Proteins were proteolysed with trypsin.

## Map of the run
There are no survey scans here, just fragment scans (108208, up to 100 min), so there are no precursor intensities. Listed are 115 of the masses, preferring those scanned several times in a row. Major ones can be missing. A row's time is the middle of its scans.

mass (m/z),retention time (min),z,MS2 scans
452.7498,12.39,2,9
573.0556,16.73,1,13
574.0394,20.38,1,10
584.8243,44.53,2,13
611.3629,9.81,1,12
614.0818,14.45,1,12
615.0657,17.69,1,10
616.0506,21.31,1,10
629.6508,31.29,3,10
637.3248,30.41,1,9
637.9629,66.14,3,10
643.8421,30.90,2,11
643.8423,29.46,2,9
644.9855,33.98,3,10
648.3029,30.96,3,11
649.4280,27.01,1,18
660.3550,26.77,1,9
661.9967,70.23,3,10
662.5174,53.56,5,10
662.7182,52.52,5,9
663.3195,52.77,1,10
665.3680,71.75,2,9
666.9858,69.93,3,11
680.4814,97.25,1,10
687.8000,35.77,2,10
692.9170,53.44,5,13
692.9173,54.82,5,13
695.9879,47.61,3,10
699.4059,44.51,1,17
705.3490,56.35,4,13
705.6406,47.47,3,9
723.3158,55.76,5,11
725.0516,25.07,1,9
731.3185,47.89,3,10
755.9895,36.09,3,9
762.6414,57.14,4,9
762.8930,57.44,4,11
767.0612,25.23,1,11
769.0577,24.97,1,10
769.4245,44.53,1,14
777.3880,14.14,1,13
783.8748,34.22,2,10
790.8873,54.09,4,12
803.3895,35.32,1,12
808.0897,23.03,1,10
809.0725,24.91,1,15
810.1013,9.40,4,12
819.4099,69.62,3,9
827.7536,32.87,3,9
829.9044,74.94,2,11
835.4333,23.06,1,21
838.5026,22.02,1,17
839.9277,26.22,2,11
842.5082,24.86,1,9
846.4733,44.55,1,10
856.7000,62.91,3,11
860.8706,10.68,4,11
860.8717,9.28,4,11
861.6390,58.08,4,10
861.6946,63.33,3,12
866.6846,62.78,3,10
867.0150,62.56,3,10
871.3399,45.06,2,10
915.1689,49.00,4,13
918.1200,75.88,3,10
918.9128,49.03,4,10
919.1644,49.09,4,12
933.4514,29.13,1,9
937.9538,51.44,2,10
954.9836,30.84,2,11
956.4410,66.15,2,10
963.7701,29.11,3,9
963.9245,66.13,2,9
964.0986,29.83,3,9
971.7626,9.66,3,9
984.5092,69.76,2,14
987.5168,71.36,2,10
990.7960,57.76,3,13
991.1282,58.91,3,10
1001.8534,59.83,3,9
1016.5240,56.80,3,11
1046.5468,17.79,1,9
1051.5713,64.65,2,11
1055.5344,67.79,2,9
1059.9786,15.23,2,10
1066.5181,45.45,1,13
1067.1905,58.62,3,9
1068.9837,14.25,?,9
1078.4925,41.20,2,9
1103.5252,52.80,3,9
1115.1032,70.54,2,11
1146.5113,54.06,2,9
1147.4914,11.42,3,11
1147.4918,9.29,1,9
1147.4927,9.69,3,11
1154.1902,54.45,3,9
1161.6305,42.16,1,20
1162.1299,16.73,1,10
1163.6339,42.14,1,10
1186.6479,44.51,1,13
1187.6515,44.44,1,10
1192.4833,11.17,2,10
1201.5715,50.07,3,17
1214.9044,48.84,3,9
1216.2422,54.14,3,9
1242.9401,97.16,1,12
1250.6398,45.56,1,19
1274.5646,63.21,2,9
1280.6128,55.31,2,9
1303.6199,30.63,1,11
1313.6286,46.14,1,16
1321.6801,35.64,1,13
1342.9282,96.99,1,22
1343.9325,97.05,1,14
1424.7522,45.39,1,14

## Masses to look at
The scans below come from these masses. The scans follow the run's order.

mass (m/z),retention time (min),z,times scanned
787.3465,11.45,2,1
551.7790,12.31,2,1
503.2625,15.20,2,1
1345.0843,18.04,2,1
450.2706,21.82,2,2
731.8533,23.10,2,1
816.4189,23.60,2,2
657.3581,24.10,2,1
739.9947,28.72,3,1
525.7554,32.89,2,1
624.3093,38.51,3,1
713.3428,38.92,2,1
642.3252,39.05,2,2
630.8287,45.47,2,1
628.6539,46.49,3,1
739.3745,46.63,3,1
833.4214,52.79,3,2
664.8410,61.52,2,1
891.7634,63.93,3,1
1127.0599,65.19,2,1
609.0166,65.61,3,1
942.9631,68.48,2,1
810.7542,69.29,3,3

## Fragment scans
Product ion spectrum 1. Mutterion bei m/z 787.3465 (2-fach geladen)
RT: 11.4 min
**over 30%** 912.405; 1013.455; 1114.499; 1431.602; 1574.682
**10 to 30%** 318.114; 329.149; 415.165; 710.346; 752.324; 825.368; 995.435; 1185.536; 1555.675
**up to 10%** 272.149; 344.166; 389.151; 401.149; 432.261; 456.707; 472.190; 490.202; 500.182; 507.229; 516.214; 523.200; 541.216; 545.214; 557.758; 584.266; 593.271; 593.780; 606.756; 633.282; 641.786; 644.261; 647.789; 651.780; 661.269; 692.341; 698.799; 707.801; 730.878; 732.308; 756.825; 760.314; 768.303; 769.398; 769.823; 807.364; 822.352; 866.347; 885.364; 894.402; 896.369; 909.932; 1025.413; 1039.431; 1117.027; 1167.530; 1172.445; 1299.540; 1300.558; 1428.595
Fragment assignments: 432.261 is y3 +REK | 710.346 is y5 +YD | 825.368 is y6 +D | 912.405 is y7 +S | 456.707 is y7²⁺ | 1013.455 is y8 +T | 507.229 is y8²⁺ | 1114.499 is y9 +T | 557.758 is y9²⁺ | 1185.536 is y10 +A | 593.271 is y10²⁺ | 1300.558 is y11 +D | 1431.602 is y12 +M | 389.151 is b4 | 692.341 is y5-H2O | 807.364 is y6-H2O | 894.402 is y7-H2O | 995.435 is y8-H2O | 1167.530 is y10-H2O | 584.266 is y10-H2O²⁺ | 641.786 is y11-H2O²⁺ | 707.801 is y12-NH3²⁺ | 644.261 is b7-H2O | 318.114 is internal AMD
Proposed peptides:
- AAMDATTSDYDREK | confident

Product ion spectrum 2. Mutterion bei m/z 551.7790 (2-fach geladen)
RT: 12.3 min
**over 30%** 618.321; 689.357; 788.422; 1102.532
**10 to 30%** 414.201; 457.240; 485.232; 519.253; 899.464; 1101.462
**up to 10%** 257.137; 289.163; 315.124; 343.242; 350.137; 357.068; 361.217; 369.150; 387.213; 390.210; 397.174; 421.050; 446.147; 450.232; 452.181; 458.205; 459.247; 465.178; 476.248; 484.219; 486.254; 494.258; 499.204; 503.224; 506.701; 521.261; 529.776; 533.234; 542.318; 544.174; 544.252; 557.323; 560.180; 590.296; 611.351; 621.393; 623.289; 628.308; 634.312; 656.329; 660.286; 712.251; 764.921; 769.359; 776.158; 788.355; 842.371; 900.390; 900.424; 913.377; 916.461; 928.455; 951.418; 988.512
Fragment assignments: 390.210 is y3 +QSR | 519.253 is y4 +E | 618.321 is y5 +V | 689.357 is y6 +A | 788.422 is y7 +V | 494.258 is y9²⁺ +AQ | 315.124 is b3 +N(deam)AQ | 414.201 is b4 +V | 485.232 is b5 +A | 928.455 is b9 | 899.464 is y8-NH3 | 450.232 is y8-NH3²⁺ | 397.174 is b4-NH3 | 457.240 is a5
Proposed peptides:
- N(deam)AQVAVEQSR | leaning
- NAQ(deam)VAVEQSR | doubtful

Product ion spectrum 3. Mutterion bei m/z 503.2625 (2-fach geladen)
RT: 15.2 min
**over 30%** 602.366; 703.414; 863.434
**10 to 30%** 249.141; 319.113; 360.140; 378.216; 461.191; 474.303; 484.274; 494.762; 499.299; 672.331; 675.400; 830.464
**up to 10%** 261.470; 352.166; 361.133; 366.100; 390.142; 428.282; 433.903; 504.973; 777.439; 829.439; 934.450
Fragment assignments: 474.303 is y4 | 602.366 is y6 +GA | 703.414 is y7 +T | 863.434 is y8 +C(cam) | 390.142 is internal AC(cam)TG
Proposed peptides:
- AAC(cam)TGASVLR | fairly confident

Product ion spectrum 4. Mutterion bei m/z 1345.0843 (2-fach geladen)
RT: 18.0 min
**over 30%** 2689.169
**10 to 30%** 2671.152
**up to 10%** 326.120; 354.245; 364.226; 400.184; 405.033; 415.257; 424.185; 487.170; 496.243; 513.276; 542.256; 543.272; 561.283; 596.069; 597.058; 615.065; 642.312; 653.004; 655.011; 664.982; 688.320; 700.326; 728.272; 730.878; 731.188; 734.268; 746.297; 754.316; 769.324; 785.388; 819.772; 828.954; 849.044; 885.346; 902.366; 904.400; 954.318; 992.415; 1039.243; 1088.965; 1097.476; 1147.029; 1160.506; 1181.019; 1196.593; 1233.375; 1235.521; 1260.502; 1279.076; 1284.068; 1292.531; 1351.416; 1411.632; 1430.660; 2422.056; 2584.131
Fragment assignments: 700.326 is y6 | 902.366 is y8 +DS | 1260.502 is y11 +TEQ | 1088.965 is y20²⁺ | 1181.019 is y22²⁺ +AL | 400.184 is b4 | 513.276 is b5 +L | 785.388 is b8 +QSG | 1160.506 is b22²⁺ | 2584.131 is b24 +TY | 769.324 is y7-H2O | 885.346 is y8-NH3 | 496.243 is b5-NH3 | 1097.476 is b11-NH3 | 1411.632 is b14-H2O | 1284.068 is b24-NH3²⁺ | 2689.169 is precursor
Proposed peptides:
- VDNALQSGNSQESVTEQDSKDSTYS | fairly confident

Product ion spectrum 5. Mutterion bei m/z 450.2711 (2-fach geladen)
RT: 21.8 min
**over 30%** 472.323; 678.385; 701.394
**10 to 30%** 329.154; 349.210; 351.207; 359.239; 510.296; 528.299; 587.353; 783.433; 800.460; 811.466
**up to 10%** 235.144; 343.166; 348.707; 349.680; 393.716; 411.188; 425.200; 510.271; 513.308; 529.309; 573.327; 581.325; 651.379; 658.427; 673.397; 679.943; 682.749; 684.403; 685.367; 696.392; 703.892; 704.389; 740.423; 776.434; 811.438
Fragment assignments: 359.239 is y3 +IAR | 472.323 is y4 +I | 587.353 is y5 +D | 701.394 is y6 +N | 800.460 is y7 +V | 783.433 is y7-NH3 | 411.188 is b4-NH3
Proposed peptides:
- VVNDIIAR | confident

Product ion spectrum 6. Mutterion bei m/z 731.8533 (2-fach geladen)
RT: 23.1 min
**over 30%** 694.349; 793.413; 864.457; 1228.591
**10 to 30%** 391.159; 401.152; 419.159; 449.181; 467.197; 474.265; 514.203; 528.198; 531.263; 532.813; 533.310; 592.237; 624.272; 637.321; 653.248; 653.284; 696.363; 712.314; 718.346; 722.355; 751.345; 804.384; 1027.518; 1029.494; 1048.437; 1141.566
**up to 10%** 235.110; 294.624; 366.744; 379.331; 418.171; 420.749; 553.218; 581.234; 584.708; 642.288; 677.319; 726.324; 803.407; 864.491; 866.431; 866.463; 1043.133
Fragment assignments: 474.265 is y4 | 637.321 is y5 +Y | 694.349 is y6 +G | 793.413 is y7 +V | 864.457 is y8 +A | 1027.518 is y9 +Y | 1141.566 is y10 +N | 1228.591 is y11 +S | 235.110 is b2 +AY | 677.319 is y6-NH3 | 418.171 is b4-H2O | 419.159 is b4-NH3 | 581.234 is b5-H2O | 653.248 is b6-NH3 | 751.345 is b7-H2O
Proposed peptides:
- AYSNYAVGYNNVK | confident

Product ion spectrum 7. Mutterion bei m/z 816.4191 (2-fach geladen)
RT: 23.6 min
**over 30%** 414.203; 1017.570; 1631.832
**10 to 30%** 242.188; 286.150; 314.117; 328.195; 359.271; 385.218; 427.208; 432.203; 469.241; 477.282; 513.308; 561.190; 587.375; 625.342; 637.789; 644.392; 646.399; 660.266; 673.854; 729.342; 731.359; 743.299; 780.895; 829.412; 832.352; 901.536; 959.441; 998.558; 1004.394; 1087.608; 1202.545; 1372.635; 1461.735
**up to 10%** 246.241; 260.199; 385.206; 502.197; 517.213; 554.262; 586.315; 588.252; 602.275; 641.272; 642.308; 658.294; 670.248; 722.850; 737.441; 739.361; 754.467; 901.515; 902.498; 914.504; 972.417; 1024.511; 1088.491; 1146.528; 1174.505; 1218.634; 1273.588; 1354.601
Fragment assignments: 260.199 is y2 +IK | 359.271 is y3 +V | 587.375 is y5 +EV | 644.392 is y6 +G | 901.536 is y8 +EK | 1087.608 is y10 +AD | 1218.634 is y11 +M | 673.854 is y12²⁺ +Q | 1461.735 is y13 +D | 731.359 is y13²⁺ | 780.895 is y14²⁺ +V | 414.203 is b4 | 1174.505 is b11 | 1273.588 is b12 +V | 1372.635 is b13 +V | 242.188 is y2-H2O | 998.558 is y9-H2O | 722.850 is y13-NH3²⁺ | 1631.832 is precursor | 385.206 is internal GEVV
Proposed peptides:
- AVDQMADEKGEVVIK | confident

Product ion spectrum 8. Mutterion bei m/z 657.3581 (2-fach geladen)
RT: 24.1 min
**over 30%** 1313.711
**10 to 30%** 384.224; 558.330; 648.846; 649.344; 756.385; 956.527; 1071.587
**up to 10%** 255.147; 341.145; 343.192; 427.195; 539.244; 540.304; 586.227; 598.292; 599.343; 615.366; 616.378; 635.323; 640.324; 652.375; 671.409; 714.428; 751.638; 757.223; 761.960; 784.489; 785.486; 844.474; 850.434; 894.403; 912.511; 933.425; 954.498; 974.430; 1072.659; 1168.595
Fragment assignments: 558.330 is y5 | 671.409 is y6 +L | 784.489 is y7 +L | 956.527 is y9 +GD | 1071.587 is y10 +D | 756.385 is b7 | 954.498 is b9 +PT | 343.192 is y3-NH3 | 540.304 is y5-H2O | 341.145 is b3-NH3 | 648.846 is precursor-NH3²⁺ | 1313.711 is precursor | 649.344 is precursor-NH3²⁺+i | 785.486 is y7+i
Proposed peptides:
- NKDGDLLPTNVK | confident

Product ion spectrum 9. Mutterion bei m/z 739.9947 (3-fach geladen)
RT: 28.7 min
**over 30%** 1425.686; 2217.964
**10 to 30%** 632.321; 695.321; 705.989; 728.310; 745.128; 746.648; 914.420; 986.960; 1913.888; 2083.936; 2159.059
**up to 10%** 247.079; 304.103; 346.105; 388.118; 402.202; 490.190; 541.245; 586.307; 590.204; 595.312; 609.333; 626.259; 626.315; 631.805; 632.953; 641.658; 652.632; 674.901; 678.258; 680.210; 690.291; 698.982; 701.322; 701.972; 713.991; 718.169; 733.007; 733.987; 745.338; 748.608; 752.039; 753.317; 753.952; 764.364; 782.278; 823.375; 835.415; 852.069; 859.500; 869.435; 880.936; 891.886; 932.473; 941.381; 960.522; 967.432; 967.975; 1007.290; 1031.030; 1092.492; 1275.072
Fragment assignments: 695.321 is y6 | 823.375 is y7 +Q | 631.805 is y11²⁺ | 1425.686 is y12 +Y | 914.420 is y15²⁺ +C(cam)EI | 247.079 is b2 +DM | 680.210 is b6 | 541.245 is y5-NH3 | 733.987 is precursor-H2O³⁺ | 2217.964 is precursor
Proposed peptides:
- DMGSC(cam)EIYPQTIQHNPN(deam)GR | leaning
- DMGSC(cam)EIYPQTIQHN(deam)PNGR | doubtful

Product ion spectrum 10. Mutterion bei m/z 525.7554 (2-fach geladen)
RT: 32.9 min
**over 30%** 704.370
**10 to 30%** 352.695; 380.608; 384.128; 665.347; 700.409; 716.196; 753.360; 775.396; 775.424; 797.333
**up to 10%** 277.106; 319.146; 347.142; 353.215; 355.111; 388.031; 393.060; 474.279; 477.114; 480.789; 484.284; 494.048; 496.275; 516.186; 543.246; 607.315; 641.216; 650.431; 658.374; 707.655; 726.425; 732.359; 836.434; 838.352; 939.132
Fragment assignments: 607.315 is y5 | 704.370 is y6 +P | 352.695 is y6²⁺ | 775.396 is y7 +A | 347.142 is b4
Proposed peptides:
- GSMAPVDFAR | fairly confident

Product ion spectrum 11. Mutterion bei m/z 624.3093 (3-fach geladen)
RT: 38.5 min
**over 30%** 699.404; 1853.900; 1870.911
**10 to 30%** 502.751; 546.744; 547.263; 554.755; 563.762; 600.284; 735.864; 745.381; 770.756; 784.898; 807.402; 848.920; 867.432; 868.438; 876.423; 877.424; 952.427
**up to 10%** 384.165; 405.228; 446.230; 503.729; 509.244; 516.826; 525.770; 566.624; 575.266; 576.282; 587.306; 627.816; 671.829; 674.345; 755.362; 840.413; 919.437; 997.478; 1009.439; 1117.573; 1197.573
Fragment assignments: 446.230 is y4 | 674.345 is y6 +VE | 745.381 is y7 +A | 876.423 is y8 +M | 502.751 is y9²⁺ +Q | 1117.573 is y10 +L | 627.816 is y11²⁺ +H | 784.898 is y14²⁺ +VQS | 848.920 is y15²⁺ +Q | 867.432 is b8 | 563.762 is b10²⁺ +QM | 1197.573 is b11 +A | 840.413 is y15-NH3²⁺ | 554.755 is b10-H2O²⁺ | 1870.911 is precursor | 877.424 is y8+i
Proposed peptides:
- SSQVQSHLQMAVEAAER | confident

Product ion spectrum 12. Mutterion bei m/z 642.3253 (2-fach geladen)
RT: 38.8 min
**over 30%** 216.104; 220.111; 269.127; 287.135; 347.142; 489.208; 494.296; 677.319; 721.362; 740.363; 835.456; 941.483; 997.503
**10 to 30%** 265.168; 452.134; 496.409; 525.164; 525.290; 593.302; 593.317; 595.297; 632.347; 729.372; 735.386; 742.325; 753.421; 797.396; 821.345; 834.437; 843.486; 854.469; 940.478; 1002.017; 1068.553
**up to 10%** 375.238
Fragment assignments: 593.302 is y5 | 721.362 is y6 +Q | 834.437 is y7 +L | 997.503 is y8 +Y | 1068.553 is y9 +A | 287.135 is b3 +NTA | 269.127 is b3-H2O
Proposed peptides:
- NTAYLQMN(deam)SLK | fairly confident

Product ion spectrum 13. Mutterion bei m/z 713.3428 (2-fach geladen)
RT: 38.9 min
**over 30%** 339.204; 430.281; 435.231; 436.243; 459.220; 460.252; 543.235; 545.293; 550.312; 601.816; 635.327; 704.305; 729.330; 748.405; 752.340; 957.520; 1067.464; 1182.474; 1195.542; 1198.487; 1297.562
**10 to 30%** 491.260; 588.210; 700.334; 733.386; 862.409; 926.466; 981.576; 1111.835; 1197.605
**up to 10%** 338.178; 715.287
Fragment assignments: 338.178 is y2 +YR | 435.231 is y3 +P | 752.340 is y6 +MGE | 1067.464 is y8 +WE | 1198.487 is y9 +M | 1297.562 is y10 +V | 545.293 is b4 | 862.409 is b7 +EMG
Proposed peptides:
- KVMWEMGEPYR | confident

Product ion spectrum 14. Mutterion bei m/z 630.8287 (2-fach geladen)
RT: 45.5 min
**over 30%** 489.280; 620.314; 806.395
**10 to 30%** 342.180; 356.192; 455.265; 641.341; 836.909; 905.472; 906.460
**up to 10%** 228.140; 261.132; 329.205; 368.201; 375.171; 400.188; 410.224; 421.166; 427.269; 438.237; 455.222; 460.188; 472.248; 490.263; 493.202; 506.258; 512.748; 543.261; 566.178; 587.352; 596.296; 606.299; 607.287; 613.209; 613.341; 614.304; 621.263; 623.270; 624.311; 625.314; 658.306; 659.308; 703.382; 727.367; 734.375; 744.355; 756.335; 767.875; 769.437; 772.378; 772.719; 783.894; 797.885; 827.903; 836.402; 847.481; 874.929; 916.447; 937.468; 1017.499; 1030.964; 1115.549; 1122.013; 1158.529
Fragment assignments: 489.280 is y4 | 620.314 is y5 +M | 806.395 is y6 +W | 905.472 is y7 +V | 356.192 is b3 +LNQ | 455.265 is b4 +V | 641.341 is b5 +W | 772.378 is b6 +M | 472.248 is y4-NH3 | 438.237 is b4-NH3 | 624.311 is b5-NH3 | 427.269 is a4 | 613.341 is a5
Proposed peptides:
- LNQVWMSINR | fairly confident

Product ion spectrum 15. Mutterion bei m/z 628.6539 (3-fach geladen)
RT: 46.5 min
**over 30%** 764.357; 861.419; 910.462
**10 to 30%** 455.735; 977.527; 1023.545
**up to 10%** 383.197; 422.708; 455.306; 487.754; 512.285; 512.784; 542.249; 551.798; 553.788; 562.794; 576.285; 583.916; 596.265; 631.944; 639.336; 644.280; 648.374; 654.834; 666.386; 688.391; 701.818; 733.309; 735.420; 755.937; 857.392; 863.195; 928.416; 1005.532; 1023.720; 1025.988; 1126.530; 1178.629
Fragment assignments: 764.357 is y8 | 861.419 is y9 +P | 487.754 is y10²⁺ +L | 666.386 is b6 | 910.462 is b8 +ED | 455.735 is b8²⁺ | 1023.545 is b9 +L | 512.285 is b9²⁺ | 654.834 is b12²⁺ +PGM | 648.374 is b6-H2O | 1005.532 is b9-H2O | 551.798 is b10-H2O²⁺ | 639.336 is internal PALEDL | 512.784 is b9²⁺+i
Proposed peptides:
- EVRPALEDLPGMSAEAAK | fairly confident

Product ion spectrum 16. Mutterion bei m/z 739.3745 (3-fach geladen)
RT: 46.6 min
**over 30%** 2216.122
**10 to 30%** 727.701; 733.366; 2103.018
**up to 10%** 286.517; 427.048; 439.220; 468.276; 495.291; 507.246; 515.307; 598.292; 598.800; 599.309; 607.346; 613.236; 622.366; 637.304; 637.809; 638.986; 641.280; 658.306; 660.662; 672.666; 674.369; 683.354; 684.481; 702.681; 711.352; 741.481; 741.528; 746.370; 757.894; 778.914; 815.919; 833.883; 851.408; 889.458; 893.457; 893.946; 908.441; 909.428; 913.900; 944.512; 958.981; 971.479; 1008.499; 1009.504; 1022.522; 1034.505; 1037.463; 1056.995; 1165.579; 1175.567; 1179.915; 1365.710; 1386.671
Fragment assignments: 439.220 is y3 +YEK | 641.280 is y5 +SD | 851.408 is y7 +PL | 908.441 is y8 +G | 637.304 is y11²⁺ +HDL | 1386.671 is y12 +I | 757.894 is y13²⁺ +K | 893.457 is y16²⁺ +GVD | 638.986 is y17³⁺ +E | 1008.499 is y18²⁺ +T | 672.666 is y18³⁺ | 2103.018 is y19 +S | 598.292 is b11²⁺ | 1365.710 is b13 +LG | 683.354 is b13²⁺ | 889.458 is b17²⁺ | 733.366 is precursor-H2O³⁺ | 637.809 is y11²⁺+i
Proposed peptides:
- LSTEGVDKIHDLGPLSDYEK | confident

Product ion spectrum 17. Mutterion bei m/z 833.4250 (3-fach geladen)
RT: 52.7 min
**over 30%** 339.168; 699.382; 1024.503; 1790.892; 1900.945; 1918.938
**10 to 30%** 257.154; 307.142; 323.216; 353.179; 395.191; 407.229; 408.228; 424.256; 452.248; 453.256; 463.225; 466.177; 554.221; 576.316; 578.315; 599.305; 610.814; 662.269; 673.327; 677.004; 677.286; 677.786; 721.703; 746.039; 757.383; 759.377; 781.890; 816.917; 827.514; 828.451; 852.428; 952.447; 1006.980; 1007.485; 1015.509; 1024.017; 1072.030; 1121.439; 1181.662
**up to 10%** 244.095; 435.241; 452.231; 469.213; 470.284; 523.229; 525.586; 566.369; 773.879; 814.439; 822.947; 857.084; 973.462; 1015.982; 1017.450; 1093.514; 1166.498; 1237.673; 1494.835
Fragment assignments: none made
Proposed peptides: unassigned

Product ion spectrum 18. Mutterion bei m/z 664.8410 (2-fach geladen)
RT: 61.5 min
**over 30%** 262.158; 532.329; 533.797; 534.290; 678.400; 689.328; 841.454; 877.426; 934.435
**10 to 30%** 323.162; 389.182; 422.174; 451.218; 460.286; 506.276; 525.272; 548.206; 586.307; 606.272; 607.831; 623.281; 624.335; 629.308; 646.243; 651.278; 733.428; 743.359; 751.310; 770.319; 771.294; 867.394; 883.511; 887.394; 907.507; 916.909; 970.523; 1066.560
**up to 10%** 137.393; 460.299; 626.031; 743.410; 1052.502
Fragment assignments: 460.286 is y4 | 678.400 is y6 +FA | 841.454 is y7 +Y | 1066.560 is y9 +PQ | 533.797 is y9²⁺ | 651.278 is b5 | 525.272 is y9-NH3²⁺ | 623.281 is a5 | 389.182 is internal PQY
Proposed peptides:
- DFPQYFAVVSR | tentative

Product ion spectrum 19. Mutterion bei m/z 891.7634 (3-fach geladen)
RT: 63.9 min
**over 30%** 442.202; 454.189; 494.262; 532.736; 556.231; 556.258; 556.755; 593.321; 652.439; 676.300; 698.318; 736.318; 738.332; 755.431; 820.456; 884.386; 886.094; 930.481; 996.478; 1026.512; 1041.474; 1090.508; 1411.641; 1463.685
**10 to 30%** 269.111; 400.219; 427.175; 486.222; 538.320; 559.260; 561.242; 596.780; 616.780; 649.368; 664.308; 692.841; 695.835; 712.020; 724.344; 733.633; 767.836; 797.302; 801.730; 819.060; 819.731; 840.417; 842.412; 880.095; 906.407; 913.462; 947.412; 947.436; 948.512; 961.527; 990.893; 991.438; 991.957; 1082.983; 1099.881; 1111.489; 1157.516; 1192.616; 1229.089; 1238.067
Fragment assignments: 494.262 is y4 | 593.321 is y5 +V | 820.456 is y7 +QV | 948.512 is y8 +Q | 1463.685 is y14 | 1026.512 is y19²⁺ | 269.111 is b2 +MH | 454.189 is b5 +GGA | 736.318 is b8 +PAN | 442.202 is b9²⁺ +F | 996.478 is b10 +L | 1111.489 is b11 +D | 556.258 is b11²⁺ | 1411.641 is b15 | 991.438 is b20²⁺ | 1090.508 is b22²⁺ +VV | 596.780 is b12-H2O²⁺ | 886.094 is precursor-NH3³⁺ | 556.755 is b11²⁺+i
Proposed peptides:
- MHGGAPANFLDVGGSANEQQVVEAFK | confident

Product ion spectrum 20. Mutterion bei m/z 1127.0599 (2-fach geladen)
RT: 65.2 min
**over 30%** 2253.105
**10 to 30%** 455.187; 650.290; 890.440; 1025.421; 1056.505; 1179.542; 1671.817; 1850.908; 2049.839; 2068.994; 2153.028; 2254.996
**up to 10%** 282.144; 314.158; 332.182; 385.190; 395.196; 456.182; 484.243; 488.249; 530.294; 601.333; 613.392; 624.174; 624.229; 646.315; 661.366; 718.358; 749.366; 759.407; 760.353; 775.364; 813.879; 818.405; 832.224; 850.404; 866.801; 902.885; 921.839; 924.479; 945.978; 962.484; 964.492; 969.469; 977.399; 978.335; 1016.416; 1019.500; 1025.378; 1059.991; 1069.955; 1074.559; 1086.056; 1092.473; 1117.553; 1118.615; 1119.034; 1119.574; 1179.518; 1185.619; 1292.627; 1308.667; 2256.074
Fragment assignments: 650.290 is y5 | 749.366 is y6 +V | 850.404 is y7 +T | 1179.542 is y10 +SNQ | 1292.627 is y11 +I | 1850.908 is y17 | 969.469 is y18²⁺ +S | 2068.994 is y19 +M | 890.440 is b9 | 1074.559 is b11 +AI | 385.190 is b4-H2O | 2253.105 is precursor | 488.249 is internal PFTAA
Proposed peptides:
- LAMSPFTAAAISNQTVQESMR | fairly confident

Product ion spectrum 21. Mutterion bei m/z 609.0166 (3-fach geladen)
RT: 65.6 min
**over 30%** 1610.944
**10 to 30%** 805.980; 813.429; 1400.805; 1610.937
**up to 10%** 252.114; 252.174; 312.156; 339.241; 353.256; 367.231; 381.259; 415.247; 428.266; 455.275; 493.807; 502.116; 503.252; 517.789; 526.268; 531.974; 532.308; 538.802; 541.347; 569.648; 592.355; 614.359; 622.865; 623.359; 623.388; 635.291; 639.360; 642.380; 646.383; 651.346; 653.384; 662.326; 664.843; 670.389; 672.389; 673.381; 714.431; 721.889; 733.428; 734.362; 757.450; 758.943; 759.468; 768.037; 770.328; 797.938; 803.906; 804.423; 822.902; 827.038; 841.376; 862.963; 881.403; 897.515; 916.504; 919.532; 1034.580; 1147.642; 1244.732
Fragment assignments: 428.266 is y4 | 541.347 is y5 +L | 670.389 is y6 +E | 897.515 is y8 +NI | 1034.580 is y9 +H | 517.789 is y9²⁺ | 1147.642 is y10 +I | 1244.732 is y11 +P | 622.865 is y11²⁺ | 672.389 is y12²⁺ +V | 1400.805 is y13 +G | 757.450 is y14²⁺ +I | 1610.937 is y15 +P | 805.980 is y15²⁺ | 312.156 is b3 +DVP
Proposed peptides:
- DVPIGVPIHNIELVPGR | confident

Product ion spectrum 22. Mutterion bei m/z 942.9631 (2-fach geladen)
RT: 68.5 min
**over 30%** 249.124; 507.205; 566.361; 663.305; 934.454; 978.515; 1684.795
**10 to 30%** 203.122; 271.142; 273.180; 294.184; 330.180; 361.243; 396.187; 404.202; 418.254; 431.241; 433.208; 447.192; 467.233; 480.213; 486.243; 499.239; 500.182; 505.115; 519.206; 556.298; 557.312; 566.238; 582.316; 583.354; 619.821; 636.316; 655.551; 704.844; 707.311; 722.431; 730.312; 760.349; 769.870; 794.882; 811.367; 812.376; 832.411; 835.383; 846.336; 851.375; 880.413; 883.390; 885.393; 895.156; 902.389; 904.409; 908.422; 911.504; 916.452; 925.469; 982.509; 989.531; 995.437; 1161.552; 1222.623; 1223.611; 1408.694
Fragment assignments: 361.243 is y3 +LTK | 978.515 is y8 | 1222.623 is y10 +PF | 1408.694 is y12 +EG | 704.844 is y12²⁺ | 1684.795 is y14 +FE | 663.305 is b6 | 760.349 is b7 +P | 330.180 is b3-H2O | 934.454 is precursor-NH3²⁺ | 507.205 is internal TFEE
Proposed peptides:
- VTFEEGPFPC(cam)NFVLTK | fairly confident

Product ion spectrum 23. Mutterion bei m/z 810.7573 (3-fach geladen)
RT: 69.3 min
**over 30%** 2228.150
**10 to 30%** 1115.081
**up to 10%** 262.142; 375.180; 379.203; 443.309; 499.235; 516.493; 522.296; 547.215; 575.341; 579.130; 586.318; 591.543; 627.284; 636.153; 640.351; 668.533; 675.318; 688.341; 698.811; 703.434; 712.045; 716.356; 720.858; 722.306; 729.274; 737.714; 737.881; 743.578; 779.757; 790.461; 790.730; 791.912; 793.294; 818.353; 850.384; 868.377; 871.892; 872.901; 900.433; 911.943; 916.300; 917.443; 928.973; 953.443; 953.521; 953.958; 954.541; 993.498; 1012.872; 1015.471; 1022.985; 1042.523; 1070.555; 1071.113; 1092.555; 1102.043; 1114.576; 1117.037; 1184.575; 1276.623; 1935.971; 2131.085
Fragment assignments: 262.142 is y2 +DK | 575.341 is y5 +LTV | 703.434 is y6 +K | 790.461 is y7 +S | 953.521 is y8 +Y | 2131.085 is y19 | 2228.150 is y20 +P | 1114.576 is y20²⁺ | 379.203 is b4-H2O
Proposed peptides:
- TTPPVLDSDGSFFLYSKLTVDK | fairly confident

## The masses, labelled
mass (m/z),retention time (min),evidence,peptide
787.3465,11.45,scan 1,AAMDATTSDYDREK
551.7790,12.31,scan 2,N(deam)AQVAVEQSR (site uncertain)
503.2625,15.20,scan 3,AAC(cam)TGASVLR
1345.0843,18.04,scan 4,VDNALQSGNSQESVTEQDSKDSTYS
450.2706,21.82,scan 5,VVNDIIAR
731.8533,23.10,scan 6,AYSNYAVGYNNVK
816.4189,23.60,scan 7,AVDQMADEKGEVVIK
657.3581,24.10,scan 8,NKDGDLLPTNVK
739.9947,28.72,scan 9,DMGSC(cam)EIYPQTIQHNPN(deam)GR (uncertain)
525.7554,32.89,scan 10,GSMAPVDFAR
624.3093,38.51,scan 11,SSQVQSHLQMAVEAAER
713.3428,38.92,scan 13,KVMWEMGEPYR
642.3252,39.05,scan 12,NTAYLQMN(deam)SLK
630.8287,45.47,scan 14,LNQVWMSINR
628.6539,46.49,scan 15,EVRPALEDLPGMSAEAAK
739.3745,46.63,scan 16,LSTEGVDKIHDLGPLSDYEK
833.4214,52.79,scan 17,unassigned
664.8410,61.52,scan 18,DFPQYFAVVSR (uncertain)
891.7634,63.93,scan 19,MHGGAPANFLDVGGSANEQQVVEAFK
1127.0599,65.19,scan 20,LAMSPFTAAAISNQTVQESMR
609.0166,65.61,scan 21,DVPIGVPIHNIELVPGR
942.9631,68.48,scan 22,VTFEEGPFPC(cam)NFVLTK
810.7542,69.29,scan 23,TTPPVLDSDGSFFLYSKLTVDK